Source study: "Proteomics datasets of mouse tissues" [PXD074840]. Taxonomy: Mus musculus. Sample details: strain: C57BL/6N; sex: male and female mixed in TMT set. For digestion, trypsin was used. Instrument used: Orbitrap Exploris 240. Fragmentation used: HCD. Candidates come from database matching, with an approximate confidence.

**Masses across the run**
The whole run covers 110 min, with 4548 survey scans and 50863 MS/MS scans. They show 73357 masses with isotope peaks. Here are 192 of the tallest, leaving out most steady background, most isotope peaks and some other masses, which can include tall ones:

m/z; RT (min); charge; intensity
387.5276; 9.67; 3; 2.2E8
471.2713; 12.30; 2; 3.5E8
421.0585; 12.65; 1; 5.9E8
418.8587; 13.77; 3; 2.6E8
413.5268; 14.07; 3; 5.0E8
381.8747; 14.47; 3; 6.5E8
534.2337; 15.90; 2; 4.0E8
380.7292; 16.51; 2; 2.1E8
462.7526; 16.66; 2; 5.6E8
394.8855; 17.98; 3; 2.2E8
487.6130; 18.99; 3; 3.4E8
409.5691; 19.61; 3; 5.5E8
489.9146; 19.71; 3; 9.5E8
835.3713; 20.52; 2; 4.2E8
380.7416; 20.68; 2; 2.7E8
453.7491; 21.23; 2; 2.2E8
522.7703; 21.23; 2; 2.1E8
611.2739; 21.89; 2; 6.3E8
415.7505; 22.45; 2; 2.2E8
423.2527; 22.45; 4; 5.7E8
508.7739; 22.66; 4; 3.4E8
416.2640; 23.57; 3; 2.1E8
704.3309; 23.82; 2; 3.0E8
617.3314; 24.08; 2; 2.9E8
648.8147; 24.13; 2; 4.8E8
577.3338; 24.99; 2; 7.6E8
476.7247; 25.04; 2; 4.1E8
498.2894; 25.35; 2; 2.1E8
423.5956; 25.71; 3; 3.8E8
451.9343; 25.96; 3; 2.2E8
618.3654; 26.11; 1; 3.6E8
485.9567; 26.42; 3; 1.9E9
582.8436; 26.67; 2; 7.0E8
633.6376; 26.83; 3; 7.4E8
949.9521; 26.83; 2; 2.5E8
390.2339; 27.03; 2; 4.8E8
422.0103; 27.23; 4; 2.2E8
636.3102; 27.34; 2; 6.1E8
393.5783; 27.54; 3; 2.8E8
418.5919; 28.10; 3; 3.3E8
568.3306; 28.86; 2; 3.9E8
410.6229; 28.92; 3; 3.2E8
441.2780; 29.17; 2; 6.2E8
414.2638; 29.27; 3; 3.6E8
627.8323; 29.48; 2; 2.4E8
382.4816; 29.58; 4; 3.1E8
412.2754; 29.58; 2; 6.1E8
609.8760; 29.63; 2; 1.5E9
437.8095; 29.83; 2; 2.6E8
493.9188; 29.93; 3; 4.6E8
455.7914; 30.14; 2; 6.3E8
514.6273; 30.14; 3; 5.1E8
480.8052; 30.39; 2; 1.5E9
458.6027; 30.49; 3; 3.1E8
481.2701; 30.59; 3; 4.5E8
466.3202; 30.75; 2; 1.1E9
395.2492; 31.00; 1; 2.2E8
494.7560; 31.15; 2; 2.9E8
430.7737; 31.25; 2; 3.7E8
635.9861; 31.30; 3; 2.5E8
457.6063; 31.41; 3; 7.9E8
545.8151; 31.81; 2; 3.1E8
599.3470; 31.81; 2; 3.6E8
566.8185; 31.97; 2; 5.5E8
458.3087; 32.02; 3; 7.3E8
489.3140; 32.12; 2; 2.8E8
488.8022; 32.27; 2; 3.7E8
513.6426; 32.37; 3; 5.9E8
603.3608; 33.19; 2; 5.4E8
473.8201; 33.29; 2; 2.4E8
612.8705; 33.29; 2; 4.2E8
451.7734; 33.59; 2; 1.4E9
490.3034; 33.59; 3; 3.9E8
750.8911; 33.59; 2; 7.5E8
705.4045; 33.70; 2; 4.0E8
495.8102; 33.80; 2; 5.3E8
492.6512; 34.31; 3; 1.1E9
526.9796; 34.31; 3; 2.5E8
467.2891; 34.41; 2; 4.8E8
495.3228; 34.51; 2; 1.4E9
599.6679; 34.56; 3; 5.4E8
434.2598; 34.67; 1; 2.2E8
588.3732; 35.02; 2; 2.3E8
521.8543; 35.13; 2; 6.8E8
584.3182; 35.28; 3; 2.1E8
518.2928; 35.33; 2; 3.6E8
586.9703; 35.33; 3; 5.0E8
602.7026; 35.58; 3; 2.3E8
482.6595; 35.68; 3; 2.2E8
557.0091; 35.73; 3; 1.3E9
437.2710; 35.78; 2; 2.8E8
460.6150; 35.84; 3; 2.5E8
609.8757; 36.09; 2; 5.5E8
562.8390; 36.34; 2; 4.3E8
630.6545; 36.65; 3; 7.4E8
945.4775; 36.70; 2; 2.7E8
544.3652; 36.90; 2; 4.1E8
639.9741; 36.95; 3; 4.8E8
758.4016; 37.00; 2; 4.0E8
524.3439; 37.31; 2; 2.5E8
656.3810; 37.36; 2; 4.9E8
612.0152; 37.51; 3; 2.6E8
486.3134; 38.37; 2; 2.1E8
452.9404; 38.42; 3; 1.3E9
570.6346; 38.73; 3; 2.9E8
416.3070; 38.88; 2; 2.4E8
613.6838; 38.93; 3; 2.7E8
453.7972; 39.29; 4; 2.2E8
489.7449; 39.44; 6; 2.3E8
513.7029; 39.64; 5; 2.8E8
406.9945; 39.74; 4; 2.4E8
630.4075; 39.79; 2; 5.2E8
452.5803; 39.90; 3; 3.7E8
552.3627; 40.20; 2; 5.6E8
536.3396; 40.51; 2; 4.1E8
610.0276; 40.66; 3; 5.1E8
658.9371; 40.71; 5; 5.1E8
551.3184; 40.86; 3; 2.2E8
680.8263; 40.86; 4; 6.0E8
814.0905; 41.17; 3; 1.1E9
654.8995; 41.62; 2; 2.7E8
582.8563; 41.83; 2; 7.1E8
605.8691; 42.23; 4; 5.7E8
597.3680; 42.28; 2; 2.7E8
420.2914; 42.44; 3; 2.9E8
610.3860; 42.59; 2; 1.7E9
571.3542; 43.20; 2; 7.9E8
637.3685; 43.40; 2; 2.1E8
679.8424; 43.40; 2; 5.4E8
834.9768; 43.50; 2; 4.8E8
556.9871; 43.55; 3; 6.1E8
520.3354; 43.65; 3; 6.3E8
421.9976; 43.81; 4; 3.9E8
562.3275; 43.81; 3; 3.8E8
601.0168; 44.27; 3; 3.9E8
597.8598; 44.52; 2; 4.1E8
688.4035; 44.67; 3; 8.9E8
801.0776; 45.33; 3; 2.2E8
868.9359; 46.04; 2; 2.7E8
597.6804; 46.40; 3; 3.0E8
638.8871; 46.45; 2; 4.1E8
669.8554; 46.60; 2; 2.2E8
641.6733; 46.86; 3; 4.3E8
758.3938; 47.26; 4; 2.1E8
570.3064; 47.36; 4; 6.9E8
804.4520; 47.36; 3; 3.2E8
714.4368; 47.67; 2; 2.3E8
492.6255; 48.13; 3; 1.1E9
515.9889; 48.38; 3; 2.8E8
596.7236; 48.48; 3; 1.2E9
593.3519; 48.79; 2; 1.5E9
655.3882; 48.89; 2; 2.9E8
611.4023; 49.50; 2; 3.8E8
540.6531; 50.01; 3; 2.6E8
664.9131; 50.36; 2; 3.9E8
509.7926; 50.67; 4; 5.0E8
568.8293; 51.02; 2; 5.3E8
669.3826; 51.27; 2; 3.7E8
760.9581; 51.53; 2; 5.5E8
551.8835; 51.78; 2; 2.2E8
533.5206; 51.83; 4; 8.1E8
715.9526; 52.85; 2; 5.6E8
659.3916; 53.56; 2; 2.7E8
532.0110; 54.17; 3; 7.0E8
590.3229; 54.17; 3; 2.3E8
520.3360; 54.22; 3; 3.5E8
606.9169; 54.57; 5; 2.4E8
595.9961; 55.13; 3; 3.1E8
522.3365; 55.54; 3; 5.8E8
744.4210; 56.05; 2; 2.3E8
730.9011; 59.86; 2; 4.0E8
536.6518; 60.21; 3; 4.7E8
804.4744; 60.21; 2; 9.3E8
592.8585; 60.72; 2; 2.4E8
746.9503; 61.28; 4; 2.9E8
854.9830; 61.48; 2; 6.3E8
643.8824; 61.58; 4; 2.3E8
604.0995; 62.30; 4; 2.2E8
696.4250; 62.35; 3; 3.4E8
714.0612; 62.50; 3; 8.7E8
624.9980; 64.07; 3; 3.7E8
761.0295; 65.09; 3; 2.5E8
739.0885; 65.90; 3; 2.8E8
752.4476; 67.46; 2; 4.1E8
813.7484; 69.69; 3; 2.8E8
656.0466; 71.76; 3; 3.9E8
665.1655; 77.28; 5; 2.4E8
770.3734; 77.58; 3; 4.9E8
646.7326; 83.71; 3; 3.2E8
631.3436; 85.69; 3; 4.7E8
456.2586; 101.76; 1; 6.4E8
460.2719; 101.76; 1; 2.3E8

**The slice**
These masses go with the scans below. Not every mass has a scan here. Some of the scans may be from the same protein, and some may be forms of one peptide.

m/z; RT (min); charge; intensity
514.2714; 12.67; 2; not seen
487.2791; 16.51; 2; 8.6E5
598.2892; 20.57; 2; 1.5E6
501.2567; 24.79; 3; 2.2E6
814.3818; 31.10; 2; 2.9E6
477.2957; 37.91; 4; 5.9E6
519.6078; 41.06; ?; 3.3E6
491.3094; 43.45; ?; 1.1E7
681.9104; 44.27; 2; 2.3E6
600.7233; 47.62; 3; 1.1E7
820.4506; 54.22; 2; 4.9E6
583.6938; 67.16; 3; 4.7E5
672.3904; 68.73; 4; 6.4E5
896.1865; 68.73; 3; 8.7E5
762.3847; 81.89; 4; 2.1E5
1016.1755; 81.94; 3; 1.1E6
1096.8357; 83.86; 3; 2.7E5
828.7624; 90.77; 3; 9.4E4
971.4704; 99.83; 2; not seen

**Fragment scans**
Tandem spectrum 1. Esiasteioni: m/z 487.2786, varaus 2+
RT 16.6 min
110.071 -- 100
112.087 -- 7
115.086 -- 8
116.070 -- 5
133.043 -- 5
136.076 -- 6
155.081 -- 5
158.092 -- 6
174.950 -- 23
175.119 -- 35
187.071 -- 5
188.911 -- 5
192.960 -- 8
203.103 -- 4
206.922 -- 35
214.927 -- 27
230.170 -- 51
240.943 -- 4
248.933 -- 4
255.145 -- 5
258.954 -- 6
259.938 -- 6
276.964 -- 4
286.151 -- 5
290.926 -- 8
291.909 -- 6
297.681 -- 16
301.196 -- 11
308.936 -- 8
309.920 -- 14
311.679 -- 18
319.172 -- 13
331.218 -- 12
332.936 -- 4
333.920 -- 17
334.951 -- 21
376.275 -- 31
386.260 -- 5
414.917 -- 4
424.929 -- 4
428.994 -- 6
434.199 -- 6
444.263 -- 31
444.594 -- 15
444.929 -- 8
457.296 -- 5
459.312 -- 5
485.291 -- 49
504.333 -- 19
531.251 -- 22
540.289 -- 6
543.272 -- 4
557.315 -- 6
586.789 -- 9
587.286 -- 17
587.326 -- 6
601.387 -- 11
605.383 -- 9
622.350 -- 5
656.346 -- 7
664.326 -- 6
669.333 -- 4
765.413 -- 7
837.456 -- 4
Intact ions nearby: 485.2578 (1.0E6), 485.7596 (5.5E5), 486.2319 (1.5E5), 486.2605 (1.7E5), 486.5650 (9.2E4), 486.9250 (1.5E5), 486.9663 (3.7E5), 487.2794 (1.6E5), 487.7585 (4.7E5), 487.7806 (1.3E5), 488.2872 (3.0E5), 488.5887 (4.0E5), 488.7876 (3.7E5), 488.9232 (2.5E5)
Candidate peptides: no peptide assigned

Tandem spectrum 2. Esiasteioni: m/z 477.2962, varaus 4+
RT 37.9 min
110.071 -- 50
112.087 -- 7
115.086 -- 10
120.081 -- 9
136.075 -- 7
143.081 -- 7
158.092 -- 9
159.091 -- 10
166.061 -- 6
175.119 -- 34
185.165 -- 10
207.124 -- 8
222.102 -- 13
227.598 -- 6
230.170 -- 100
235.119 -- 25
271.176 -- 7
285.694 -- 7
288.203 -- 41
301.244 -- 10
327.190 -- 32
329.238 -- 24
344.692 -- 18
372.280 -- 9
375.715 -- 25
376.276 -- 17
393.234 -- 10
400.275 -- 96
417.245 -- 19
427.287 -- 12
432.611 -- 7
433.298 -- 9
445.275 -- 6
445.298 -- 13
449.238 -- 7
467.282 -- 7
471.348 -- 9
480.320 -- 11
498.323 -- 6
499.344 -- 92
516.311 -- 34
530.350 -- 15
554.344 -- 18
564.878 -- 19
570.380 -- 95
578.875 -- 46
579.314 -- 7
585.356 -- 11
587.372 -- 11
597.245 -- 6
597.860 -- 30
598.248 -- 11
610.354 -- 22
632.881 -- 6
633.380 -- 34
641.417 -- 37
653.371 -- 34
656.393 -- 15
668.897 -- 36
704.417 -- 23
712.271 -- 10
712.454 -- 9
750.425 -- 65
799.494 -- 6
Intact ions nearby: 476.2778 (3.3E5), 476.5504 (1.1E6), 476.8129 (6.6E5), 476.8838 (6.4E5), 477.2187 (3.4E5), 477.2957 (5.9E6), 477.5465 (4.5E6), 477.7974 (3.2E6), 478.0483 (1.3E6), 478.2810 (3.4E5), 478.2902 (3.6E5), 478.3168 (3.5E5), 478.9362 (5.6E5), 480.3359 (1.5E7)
Candidate peptides:
- [TMT6plex]-VAVAAASK[TMT6plex]PHVEIR	near certain
From: Cellular retinoic acid-binding protein 1 (Crabp1, P62965)
Peak assignments: immonium H 110.07, immonium R-NH3 112.09, AA-CO internal 115.09, AA internal 143.08, y1-NH3 158.09, y1 175.12, PH-CO internal 207.12, whole tag 230.17, PH internal 235.12, y2-NH3 271.18, y2 288.20, a1 301.24, y5 2+ 327.19, b1 329.24, a2 372.28, y6 2+ 375.72, b2 400.28, y3 417.25, SK[TMT6plex]-H2O internal 427.29, SK[TMT6plex] internal 445.30, a3 471.35, b3 499.34, y4 516.31, y7 2+ 554.34, b4 570.38, b8 2+ 578.88, AASK[TMT6plex] internal 587.37, y8 2+ 597.86, y9 2+ 633.38, b5 641.42, y5 653.37, y10 2+ 668.90, y11 2+ 704.42, b6 712.45, y6 750.43, b7 799.49

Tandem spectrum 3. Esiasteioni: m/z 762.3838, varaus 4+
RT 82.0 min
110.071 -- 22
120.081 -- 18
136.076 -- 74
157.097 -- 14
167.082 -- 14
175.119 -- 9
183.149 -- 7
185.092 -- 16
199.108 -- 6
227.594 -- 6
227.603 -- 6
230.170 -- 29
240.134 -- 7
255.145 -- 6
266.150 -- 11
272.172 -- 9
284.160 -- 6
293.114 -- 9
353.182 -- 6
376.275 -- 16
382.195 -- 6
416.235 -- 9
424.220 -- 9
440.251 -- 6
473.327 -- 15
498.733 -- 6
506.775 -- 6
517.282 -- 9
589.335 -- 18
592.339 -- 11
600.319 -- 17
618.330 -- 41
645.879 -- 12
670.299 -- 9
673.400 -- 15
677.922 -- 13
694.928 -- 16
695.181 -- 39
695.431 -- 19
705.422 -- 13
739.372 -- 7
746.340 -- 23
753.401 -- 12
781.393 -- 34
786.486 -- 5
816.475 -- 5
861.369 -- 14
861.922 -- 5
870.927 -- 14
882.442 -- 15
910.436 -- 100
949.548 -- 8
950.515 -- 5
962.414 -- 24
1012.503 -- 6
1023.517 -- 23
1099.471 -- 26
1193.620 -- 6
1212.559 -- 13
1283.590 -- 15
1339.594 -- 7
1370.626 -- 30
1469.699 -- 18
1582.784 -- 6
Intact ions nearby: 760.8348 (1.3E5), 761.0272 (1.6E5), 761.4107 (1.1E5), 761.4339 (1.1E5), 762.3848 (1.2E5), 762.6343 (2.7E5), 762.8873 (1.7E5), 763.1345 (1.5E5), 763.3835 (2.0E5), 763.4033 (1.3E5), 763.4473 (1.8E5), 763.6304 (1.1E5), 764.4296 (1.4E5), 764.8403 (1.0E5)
Candidate peptides:
- [TMT6plex]-ADTTYELPSVSALVSALHTDWC[Carbamidomethyl]QPR	near certain
From: Afamin (Afm, O89020)
Peak assignments: immonium H 110.07, immonium Y 136.08, PS-CO internal 157.10, PS-H2O internal 167.08, y1 175.12, PS internal 185.09, whole tag 230.17, y2-NH3 255.15, PSV-H2O internal 266.15, y2 272.17, PSV internal 284.16, YE internal 293.11, b2 416.24, b3 517.28, b4-H2O 600.32, b4 618.33, y5 746.34, a5 753.40, b5 781.39, y6 861.37, y15-H2O 2+ 861.92, y15 2+ 870.93, a6 882.44, b6 910.44, y7 962.41, y18 2+ 1012.50, b7 1023.52, y8 1099.47, y9 1212.56, y10 1283.59, y11 1370.63, y12 1469.70, y13 1582.78

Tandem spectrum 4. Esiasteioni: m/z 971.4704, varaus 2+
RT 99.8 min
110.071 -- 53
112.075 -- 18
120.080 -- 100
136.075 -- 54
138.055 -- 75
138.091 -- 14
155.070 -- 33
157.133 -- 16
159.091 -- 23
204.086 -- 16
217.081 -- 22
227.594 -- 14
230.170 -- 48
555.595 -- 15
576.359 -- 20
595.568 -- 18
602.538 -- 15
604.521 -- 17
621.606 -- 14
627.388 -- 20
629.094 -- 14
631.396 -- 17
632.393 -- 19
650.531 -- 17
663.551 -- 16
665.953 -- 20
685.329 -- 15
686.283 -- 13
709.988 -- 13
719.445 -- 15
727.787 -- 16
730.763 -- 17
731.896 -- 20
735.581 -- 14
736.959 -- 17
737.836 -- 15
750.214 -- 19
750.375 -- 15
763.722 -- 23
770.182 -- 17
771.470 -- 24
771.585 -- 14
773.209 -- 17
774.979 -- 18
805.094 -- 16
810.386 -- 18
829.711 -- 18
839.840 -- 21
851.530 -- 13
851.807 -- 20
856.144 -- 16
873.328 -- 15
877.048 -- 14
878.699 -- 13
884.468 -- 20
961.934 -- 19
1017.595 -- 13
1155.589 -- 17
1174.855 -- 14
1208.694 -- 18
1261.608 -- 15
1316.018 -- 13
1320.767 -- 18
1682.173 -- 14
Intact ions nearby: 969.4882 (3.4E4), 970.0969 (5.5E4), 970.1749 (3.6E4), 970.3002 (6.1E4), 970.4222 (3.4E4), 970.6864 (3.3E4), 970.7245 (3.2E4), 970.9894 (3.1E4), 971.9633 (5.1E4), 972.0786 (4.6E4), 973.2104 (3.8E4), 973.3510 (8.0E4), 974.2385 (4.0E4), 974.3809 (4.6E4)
Candidate peptides: no confident match

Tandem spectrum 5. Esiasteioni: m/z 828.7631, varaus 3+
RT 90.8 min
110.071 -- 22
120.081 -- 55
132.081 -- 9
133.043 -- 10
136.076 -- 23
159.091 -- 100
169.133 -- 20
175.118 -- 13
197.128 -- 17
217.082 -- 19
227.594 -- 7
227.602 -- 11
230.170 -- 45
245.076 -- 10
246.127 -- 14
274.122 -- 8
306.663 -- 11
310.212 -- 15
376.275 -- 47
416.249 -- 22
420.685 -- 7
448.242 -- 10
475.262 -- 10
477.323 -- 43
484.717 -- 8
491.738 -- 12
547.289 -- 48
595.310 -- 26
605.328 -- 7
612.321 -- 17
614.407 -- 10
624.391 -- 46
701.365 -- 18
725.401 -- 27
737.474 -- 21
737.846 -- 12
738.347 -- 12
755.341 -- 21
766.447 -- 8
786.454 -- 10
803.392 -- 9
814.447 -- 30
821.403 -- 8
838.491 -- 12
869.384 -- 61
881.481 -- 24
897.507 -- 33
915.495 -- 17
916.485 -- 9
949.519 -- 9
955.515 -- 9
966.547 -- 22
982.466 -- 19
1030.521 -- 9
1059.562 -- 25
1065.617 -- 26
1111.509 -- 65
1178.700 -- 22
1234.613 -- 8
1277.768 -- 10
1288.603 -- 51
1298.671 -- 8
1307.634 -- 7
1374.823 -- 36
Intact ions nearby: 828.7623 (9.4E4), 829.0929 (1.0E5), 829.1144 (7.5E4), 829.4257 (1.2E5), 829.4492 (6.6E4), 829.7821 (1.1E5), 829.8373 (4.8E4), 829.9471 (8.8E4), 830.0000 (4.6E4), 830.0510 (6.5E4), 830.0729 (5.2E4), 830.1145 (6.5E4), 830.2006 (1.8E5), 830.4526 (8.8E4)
Candidate peptides:
- [TMT6plex]-WMPGITDEEWLC[Carbamidomethyl]LFTK[TMT6plex]	near certain
From: Afamin (Afm, O89020)
Peak assignments: immonium F 120.08, immonium C(cam) 133.04, immonium W 159.09, whole tag 230.17, y1 376.28, b1 416.25, y2 477.32, b2 547.29, y3 624.39, b4 701.37, y4 737.47, a5 786.45, b5 814.45, y5 897.51, b6 915.50, b7 1030.52, b9 1288.60

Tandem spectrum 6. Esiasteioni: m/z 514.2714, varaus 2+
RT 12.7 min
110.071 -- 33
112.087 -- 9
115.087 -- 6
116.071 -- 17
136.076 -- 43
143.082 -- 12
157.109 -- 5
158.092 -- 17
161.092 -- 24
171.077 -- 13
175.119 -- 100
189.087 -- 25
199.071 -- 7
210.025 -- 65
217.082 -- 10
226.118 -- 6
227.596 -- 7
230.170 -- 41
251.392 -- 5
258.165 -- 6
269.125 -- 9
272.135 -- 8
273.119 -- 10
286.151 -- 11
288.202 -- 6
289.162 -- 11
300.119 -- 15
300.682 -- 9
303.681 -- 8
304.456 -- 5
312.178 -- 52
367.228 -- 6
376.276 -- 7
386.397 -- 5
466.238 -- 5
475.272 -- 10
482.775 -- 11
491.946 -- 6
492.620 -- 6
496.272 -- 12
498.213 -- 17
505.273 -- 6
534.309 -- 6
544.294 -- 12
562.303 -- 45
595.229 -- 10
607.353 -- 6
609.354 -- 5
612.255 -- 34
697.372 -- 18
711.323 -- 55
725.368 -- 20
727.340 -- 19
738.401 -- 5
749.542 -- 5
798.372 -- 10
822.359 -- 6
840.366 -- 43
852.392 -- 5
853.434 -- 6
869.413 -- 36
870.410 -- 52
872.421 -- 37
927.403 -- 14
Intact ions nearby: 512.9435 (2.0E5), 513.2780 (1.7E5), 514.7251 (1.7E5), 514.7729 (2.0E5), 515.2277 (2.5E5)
Candidate peptides:
- [TMT6plex]-ASSSYQR	very likely
From: Afamin (Afm, O89020)
Peak assignments: immonium R-NH3 112.09, immonium Y 136.08, y1-H2O 157.11, y1-NH3 158.09, y1 175.12, whole tag 230.17, y2-NH3 286.15, y3 466.24, b3 475.27, precursor-H2O 2+ 505.27, a4 534.31, b4-H2O 544.29, b4 562.30, a5 697.37, b5 725.37, y6 727.34, b6 853.43

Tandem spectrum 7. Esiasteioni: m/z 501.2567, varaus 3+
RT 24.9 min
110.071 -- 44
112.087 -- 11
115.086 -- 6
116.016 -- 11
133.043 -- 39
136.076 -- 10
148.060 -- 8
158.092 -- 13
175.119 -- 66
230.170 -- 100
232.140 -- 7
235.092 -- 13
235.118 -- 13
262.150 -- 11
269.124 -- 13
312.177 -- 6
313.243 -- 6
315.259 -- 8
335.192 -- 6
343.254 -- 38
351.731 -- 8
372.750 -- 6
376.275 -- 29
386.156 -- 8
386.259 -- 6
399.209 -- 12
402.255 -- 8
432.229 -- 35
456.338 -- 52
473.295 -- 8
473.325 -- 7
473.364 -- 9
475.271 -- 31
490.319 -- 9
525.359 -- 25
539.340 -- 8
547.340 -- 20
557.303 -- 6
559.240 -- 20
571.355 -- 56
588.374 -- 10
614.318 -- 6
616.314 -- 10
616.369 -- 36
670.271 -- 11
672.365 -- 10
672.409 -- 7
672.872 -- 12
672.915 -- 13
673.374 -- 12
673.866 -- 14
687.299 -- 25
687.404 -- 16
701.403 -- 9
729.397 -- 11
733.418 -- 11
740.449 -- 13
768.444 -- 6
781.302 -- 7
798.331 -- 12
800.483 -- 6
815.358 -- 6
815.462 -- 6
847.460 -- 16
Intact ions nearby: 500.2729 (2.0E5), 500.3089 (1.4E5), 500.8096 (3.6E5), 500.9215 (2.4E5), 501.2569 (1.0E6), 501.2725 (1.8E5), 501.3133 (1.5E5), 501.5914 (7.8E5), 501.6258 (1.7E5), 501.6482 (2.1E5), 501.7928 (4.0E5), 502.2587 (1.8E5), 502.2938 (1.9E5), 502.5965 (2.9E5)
Candidate peptides:
- [TMT6plex]-IIC[Carbamidomethyl]AQQC[Carbamidomethyl]SHR	near certain
From: Epidermal growth factor receptor (Egfr, Q01279)
Peak assignments: immonium H 110.07, immonium R-NH3 112.09, immonium C(cam) 133.04, y1-NH3 158.09, y1 175.12, whole tag 230.17, y2 312.18, a1 315.26, b1 343.25, y3 399.21, b2 456.34, y4 559.24, a3 588.37, b3 616.37, y5-NH3 670.27, y5 687.30, b4 687.40, y6-NH3 798.33, y6 815.36, b5 815.46

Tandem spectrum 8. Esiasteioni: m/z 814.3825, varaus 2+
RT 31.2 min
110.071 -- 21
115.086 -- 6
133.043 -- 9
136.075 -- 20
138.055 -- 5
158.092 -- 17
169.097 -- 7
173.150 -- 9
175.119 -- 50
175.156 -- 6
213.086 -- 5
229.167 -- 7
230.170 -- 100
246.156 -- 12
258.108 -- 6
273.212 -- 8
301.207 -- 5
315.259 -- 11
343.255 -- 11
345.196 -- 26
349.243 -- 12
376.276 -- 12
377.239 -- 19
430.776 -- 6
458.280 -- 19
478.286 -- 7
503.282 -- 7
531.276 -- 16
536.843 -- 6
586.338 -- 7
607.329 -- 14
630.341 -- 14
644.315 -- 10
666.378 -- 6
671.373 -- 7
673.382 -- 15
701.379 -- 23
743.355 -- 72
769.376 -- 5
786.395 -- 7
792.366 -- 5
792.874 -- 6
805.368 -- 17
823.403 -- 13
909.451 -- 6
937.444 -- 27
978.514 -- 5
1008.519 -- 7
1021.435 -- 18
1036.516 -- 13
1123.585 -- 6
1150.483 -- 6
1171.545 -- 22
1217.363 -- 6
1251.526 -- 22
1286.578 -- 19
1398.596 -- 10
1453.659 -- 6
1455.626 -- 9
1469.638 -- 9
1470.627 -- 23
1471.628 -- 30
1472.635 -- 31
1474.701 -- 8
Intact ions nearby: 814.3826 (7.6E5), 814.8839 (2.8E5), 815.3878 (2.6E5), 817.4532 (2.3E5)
Candidate peptides:
- [TMT6plex]-FTESENVC[Carbamidomethyl]QER	near certain
From: Afamin (Afm, O89020)
Peak assignments: immonium C(cam) 133.04, y1-NH3 158.09, y1 175.12, whole tag 230.17, a1 349.24, b1 377.24, b2 478.29, b3 607.33, y6 805.37, b5 823.40, a6 909.45, b6 937.44, a7 1008.52, y8 1021.44, b7 1036.52, y9 1150.48, y10 1251.53, b10 1453.66

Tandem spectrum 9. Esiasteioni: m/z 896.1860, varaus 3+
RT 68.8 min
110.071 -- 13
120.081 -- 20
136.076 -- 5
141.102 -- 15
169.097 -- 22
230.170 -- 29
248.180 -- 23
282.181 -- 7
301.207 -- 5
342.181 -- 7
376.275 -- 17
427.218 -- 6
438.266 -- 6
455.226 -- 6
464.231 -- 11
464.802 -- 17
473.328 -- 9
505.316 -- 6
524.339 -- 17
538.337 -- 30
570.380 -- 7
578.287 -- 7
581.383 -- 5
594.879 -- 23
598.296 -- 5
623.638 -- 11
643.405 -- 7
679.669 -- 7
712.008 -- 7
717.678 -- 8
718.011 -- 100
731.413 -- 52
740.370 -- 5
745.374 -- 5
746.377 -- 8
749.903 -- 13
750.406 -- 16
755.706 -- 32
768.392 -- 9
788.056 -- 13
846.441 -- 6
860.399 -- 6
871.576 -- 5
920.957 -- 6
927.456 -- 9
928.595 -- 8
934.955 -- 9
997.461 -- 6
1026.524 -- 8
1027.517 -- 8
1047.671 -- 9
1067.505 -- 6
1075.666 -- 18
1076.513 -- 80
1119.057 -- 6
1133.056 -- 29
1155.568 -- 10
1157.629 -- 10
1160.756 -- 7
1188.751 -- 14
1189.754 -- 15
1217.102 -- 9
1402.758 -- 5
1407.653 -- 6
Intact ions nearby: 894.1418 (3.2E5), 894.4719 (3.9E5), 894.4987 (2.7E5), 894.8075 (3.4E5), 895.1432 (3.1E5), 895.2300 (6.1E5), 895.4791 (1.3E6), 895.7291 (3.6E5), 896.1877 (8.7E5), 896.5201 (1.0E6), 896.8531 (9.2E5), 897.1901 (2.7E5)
Candidate peptides:
- [TMT6plex]-K[TMT6plex]ANVGFLPPFPTLDPEEK[TMT6plex]	near certain
From: Afamin (Afm, O89020)
Peak assignments: immonium F 120.08, whole tag 230.17, PPF internal 342.18, y1 376.28, PTLD internal 427.22, b5 2+ 464.80, y2 505.32, b6 2+ 538.34, b7 2+ 594.88, b8 2+ 643.41, y4 731.41, y11 2+ 749.90, y11 2+ iso1 750.41, y5 846.44, b4 871.58, b5 928.60, a6 1047.67, b6 1075.67, y8 1157.63, a7 1160.76, b7 1188.75, b7 iso1 1189.75

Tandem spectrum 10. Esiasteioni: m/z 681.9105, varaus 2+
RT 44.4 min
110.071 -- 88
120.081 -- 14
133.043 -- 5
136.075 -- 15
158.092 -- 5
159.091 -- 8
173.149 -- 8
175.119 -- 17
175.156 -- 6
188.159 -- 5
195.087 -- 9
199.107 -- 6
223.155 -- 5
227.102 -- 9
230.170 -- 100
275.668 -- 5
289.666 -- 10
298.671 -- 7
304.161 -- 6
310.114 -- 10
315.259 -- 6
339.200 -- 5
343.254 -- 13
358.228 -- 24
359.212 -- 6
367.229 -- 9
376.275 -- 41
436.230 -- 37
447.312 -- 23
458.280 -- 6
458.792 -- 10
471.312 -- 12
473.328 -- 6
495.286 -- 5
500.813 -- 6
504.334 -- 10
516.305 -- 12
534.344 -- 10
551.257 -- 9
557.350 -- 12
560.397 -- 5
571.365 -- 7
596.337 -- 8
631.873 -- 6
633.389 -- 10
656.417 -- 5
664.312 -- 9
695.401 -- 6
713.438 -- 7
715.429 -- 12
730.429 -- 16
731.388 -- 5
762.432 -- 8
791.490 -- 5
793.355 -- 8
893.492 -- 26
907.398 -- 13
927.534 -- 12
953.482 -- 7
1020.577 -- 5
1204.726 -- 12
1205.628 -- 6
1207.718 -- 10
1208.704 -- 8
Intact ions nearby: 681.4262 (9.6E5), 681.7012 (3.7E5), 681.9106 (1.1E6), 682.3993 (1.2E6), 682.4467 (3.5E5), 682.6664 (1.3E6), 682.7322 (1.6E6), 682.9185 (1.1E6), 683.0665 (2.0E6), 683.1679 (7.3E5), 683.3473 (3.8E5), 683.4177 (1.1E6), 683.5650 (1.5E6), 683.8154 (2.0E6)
Candidate peptides:
- [TMT6plex]-LFGTPNQK[TMT6plex]	very likely
From: Epidermal growth factor receptor (Egfr, Q01279)
Peak assignments: immonium F 120.08, whole tag 230.17, a1 315.26, b1 343.25, y1 376.28, y2 504.33, y4 715.43

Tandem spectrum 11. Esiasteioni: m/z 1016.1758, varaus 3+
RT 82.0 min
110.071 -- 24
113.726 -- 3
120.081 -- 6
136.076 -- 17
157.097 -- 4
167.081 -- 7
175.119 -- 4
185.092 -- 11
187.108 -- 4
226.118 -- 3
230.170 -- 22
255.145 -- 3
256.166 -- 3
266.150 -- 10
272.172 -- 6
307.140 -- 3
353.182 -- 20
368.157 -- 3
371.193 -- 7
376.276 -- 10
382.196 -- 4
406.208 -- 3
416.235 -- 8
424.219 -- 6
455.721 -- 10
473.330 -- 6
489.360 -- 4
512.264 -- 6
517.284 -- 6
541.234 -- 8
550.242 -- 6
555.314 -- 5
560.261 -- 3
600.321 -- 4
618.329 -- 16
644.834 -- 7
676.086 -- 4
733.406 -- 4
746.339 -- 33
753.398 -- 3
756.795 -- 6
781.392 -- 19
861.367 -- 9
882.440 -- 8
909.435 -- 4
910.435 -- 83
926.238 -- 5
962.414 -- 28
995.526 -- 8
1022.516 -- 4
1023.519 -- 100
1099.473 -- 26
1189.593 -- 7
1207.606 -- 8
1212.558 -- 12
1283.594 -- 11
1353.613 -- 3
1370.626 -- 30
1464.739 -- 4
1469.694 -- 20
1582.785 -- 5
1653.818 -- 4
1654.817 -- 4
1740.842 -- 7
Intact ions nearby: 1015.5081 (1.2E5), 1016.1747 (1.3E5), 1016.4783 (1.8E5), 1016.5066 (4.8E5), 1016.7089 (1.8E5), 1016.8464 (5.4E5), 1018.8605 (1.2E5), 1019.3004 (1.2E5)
Same neutral mass as scan 3, in a different charge state and at about the same time. Shared peaks include scan 3's y6, y7, y8, y9, y10, y11, y12 and y13.
Candidate peptides:
- [TMT6plex]-ADTTYELPSVSALVSALHTDWC[Carbamidomethyl]QPR	near certain
From: Afamin (Afm, O89020)
Peak assignments: immonium H 110.07, immonium Y 136.08, PS-CO internal 157.10, PS-H2O internal 167.08, y1 175.12, PS internal 185.09, SV internal 187.11, QP internal 226.12, whole tag 230.17, y2-NH3 255.15, y2 272.17, PSVS internal 371.19, b2 416.24, b3 517.28, y8-H2O 2+ 541.23, y8 2+ 550.24, PSVSAL internal 555.31, y4 560.26, b4-H2O 600.32, b4 618.33, y5 746.34, a5 753.40, b5 781.39, y6 861.37, a6 882.44, b6 910.44, y7 962.41, a7 995.53, b7 1023.52, y8 1099.47, b9-H2O 1189.59, b9 1207.61, y9 1212.56, y10 1283.59, y11 1370.63, b12 1464.74, y12 1469.69, y13 1582.79, y14 1653.82, y14 iso1 1654.82, y15 1740.84

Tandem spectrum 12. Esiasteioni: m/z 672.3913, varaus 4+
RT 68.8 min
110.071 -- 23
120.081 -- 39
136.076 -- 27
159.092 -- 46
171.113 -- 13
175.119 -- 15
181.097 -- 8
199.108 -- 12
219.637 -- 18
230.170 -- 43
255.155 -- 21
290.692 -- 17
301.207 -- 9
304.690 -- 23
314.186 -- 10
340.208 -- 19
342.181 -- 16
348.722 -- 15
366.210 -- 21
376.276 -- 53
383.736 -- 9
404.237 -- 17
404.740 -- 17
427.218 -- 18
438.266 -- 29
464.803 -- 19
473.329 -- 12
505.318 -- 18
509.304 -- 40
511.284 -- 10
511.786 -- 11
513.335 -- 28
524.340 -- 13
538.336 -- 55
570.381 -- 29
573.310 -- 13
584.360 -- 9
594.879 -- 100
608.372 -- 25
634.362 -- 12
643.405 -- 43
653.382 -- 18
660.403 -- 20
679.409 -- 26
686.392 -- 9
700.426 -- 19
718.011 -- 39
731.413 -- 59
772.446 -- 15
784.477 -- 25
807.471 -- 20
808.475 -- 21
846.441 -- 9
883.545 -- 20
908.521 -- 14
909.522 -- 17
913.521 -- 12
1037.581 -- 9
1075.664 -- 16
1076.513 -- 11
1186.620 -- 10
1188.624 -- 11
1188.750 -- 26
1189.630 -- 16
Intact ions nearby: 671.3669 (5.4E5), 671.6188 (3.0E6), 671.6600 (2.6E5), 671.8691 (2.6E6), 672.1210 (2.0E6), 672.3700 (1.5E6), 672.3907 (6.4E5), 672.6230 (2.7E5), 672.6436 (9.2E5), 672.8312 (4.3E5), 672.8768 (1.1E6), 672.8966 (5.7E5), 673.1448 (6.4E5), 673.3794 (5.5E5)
The same neutral mass as scan 9, at another charge and at about the same time. The peaks in common include that scan's b6 2+, b7, b7 2+, b8 2+, y1, y2, y4 and y5.
Candidate peptides:
- [TMT6plex]-K[TMT6plex]ANVGFLPPFPTLDPEEK[TMT6plex]	near certain
From: Afamin (Afm, O89020)
Peak assignments: immonium F 120.08, whole tag 230.17, PPF internal 342.18, y4 2+ 366.21, y1 376.28, PTLD internal 427.22, b5 2+ 464.80, y2 505.32, b6 2+ 538.34, b7 2+ 594.88, y3 634.36, b8 2+ 643.41, y4 731.41, y5 846.44, b6 1075.66, b7 1188.75
Likely also present: [TMT6plex]-AHAVAQVDAWQQLQTFFHK[TMT6plex] (4+), giving b2 438.27, b3 509.30, y2 513.34, b4 608.37, y3 660.40, b5 679.41, b6 807.47, y5 908.52

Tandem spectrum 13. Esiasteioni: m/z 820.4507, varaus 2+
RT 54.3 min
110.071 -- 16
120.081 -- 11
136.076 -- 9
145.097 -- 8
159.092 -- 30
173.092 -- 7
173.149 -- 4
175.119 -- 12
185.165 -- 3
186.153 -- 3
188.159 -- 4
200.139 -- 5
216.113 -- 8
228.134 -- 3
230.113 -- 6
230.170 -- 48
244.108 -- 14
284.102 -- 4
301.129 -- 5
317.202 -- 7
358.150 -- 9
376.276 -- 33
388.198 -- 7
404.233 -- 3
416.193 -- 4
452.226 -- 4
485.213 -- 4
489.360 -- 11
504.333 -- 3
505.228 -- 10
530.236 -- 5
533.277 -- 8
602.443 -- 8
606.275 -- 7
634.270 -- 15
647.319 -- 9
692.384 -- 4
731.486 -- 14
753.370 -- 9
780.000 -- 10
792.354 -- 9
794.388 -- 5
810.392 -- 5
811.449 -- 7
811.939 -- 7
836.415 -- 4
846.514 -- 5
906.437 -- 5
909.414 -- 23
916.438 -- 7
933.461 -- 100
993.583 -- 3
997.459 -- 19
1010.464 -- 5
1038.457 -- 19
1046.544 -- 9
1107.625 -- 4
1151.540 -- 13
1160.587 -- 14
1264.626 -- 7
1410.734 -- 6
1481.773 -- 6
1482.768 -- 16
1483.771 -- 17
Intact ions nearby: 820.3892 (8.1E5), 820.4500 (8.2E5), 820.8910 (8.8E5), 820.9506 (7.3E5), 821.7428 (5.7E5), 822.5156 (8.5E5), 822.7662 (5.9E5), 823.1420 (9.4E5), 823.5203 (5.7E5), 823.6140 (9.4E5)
Candidate peptides:
- [TMT6plex]-SSENFDELLK[TMT6plex]	near certain
From: Cellular retinoic acid-binding protein 1 (Crabp1, P62965)
Peak assignments: immonium F 120.08, whole tag 230.17, b1 317.20, y1 376.28, b2 404.23, y2 489.36, FDEL internal 505.23, b3 533.28, y3 602.44, b4 647.32, y4 731.49, b5 794.39, precursor-H2O 2+ 811.45, precursor-NH3 2+ 811.94, y5 846.51, b6 909.41, y6 993.58, a7 1010.46, b7 1038.46, y7 1107.63, b8 1151.54, b9 1264.63

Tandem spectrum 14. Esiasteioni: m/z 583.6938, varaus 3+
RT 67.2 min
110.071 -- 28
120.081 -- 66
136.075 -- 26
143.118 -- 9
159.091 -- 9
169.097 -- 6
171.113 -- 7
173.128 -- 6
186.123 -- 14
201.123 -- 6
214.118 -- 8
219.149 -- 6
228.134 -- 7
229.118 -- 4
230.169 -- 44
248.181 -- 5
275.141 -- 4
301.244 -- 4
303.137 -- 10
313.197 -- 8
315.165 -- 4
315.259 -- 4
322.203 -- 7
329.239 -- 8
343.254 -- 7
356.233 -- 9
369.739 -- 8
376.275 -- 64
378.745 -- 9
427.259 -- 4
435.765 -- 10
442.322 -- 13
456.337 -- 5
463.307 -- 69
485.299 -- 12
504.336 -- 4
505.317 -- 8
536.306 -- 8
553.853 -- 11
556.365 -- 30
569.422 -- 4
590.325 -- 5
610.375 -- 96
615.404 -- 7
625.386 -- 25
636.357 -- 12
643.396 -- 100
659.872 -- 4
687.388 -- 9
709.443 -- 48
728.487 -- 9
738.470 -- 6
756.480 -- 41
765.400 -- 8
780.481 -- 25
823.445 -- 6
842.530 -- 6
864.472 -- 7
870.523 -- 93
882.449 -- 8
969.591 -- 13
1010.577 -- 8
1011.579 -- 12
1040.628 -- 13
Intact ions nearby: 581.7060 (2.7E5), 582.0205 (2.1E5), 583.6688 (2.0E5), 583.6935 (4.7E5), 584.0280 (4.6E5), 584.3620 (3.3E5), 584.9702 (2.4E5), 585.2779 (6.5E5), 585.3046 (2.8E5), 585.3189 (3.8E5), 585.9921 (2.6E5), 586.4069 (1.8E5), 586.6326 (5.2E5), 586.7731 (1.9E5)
Candidate peptides:
- [TMT6plex]-VLNSINVAVFSK[TMT6plex]	near certain
From: Afamin (Afm, O89020)
Peak assignments: immonium F 120.08, VA-CO internal 143.12, VA internal 171.11, SI-CO internal 173.13, NV-CO internal 186.12, SI internal 201.12, NV internal 214.12, LN internal 228.13, whole tag 230.17, a1 301.24, LNS internal 315.17, b1 329.24, y1 376.28, b2 442.32, y2 463.31, b3 556.37, y3 610.38, a4 615.40, b4-H2O 625.39, b4 643.40, y4 709.44, a5 728.49, b5-H2O 738.47, b5 756.48, y5 780.48, a6 842.53, b6 870.52, b7 969.59, b8 1040.63

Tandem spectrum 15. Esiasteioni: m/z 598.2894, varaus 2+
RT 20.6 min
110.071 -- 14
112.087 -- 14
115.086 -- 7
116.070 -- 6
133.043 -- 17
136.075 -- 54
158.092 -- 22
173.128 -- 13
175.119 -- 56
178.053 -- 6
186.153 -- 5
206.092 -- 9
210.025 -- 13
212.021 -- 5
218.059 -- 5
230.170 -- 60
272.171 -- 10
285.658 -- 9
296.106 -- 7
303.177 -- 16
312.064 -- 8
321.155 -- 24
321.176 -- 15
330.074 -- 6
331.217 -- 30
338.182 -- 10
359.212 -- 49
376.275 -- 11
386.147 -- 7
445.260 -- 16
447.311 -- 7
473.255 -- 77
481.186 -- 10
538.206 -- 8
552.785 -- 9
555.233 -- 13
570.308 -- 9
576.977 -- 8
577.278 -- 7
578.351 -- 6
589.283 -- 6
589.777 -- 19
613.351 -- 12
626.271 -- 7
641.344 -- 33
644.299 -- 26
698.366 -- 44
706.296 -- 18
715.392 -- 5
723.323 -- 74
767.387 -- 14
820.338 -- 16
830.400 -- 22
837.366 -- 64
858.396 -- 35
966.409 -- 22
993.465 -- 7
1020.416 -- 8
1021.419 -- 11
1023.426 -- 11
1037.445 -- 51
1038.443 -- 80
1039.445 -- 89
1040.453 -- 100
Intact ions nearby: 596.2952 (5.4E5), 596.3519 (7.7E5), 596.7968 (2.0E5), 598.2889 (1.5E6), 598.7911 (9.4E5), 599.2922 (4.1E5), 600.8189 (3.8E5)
Candidate peptides:
- [TMT6plex]-ENPAGC[Carbamidomethyl]YR	near certain
From: Afamin (Afm, O89020)
Peak assignments: immonium R-NH3 112.09, immonium C(cam) 133.04, immonium Y 136.08, y1-NH3 158.09, y1 175.12, GC[Carbamidomethyl] internal 218.06, whole tag 230.17, y2-NH3 321.16, a1 331.22, y2 338.18, b1 359.21, PAGC[Carbamidomethyl] internal 386.15, a2 445.26, b2 473.26, y3-NH3 481.19, y4-NH3 538.21, y4 555.23, b3 570.31, precursor-H2O 2+ 589.28, precursor-NH3 2+ 589.78, a4 613.35, y5 626.27, b4 641.34, b5 698.37, y6-NH3 706.30, y6 723.32, y7-NH3 820.34, a6 830.40, y7 837.37, b6 858.40

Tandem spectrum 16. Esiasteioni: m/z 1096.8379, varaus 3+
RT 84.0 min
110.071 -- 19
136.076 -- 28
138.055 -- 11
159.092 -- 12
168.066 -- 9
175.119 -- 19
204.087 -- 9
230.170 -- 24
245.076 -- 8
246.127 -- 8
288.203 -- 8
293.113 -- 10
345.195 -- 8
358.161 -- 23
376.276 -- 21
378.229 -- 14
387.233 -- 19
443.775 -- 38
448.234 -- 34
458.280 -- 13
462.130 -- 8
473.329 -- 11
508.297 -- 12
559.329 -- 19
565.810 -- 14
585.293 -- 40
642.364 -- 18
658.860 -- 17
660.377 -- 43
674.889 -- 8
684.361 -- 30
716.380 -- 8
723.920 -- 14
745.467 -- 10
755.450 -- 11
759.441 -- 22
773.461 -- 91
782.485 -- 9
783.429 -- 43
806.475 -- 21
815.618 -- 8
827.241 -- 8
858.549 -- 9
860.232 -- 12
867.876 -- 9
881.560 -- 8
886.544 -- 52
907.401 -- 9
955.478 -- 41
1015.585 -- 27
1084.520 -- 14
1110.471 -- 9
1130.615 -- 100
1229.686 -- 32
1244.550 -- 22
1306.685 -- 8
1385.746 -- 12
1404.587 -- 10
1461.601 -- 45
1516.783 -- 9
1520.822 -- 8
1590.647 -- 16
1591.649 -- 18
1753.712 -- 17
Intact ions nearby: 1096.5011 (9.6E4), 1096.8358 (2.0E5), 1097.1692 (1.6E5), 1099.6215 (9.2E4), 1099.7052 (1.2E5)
Candidate peptides:
- [TMT6plex]-DLTTLLEDVSSMYEGC[Carbamidomethyl]C[Carbamidomethyl]EGDVVHC[Carbamidomethyl]IR as its M+1 isotope	near certain
From: Afamin (Afm, O89020)
Peak assignments: immonium H 110.07, immonium Y 136.08, y1 175.12, whole tag 230.17, ED internal 245.08, y2 288.20, YE internal 293.11, b1 345.20, LED internal 358.16, y3 448.23, b2 458.28, C[Carbamidomethyl]EGD internal 462.13, b3 559.33, y4 585.29, b4-H2O 642.36, b4 660.38, y5 684.36, a5 745.47, b5-H2O 755.45, b5 773.46, y6 783.43, a6 858.55, b6 886.54, y8 955.48, b7 1015.59, y9 1084.52, b8 1130.62, b9 1229.69, y10 1244.55, b11-H2O 1385.75, y11 1404.59, y12 1461.60, b12-H2O 1516.78, y13 1590.65, y13 iso1 1591.65, y14 1753.71

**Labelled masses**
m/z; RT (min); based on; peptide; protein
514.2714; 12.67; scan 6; [TMT6plex]-ASSSYQR; Afm
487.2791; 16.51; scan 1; unlabelled; -
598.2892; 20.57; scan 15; [TMT6plex]-ENPAGC[Carbamidomethyl]YR; Afm
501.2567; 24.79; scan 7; [TMT6plex]-IIC[Carbamidomethyl]AQQC[Carbamidomethyl]SHR; Egfr
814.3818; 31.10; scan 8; [TMT6plex]-FTESENVC[Carbamidomethyl]QER; Afm
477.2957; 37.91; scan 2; [TMT6plex]-VAVAAASK[TMT6plex]PHVEIR; Crabp1
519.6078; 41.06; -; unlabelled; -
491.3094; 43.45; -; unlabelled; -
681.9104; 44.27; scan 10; [TMT6plex]-LFGTPNQK[TMT6plex]; Egfr
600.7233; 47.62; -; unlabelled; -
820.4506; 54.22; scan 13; [TMT6plex]-SSENFDELLK[TMT6plex]; Crabp1
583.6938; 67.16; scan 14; [TMT6plex]-VLNSINVAVFSK[TMT6plex]; Afm
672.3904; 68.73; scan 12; [TMT6plex]-K[TMT6plex]ANVGFLPPFPTLDPEEK[TMT6plex]; Afm
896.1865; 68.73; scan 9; [TMT6plex]-K[TMT6plex]ANVGFLPPFPTLDPEEK[TMT6plex]; Afm
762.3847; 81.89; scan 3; [TMT6plex]-ADTTYELPSVSALVSALHTDWC[Carbamidomethyl]QPR; Afm
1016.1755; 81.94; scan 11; [TMT6plex]-ADTTYELPSVSALVSALHTDWC[Carbamidomethyl]QPR; Afm
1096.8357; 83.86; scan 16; [TMT6plex]-DLTTLLEDVSSMYEGC[Carbamidomethyl]C[Carbamidomethyl]EGDVVHC[Carbamidomethyl]IR as its M+1 isotope; Afm
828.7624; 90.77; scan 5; [TMT6plex]-WMPGITDEEWLC[Carbamidomethyl]LFTK[TMT6plex]; Afm
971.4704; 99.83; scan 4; unlabelled; -

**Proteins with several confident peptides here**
- Scans 2 and 13: 2 peptides of Cellular retinoic acid-binding protein 1 (Crabp1, P62965). These scans cover residues 12-21 and 32-45 of its 137 residues.
- Scans 3, 5, 6, 8, 9, 11, 12, 14, 15 and 16: 8 peptides of Afamin (Afm, O89020). These scans cover residues 130-147, 215-221, 234-245, 254-279, 333-343, 388-395, 515-539 and 557-572 of its 608 residues.
- Scans 7 and 10: 2 peptides of Epidermal growth factor receptor (Egfr, Q01279). These scans cover residues 213-222 and 480-487 of its 1210 residues.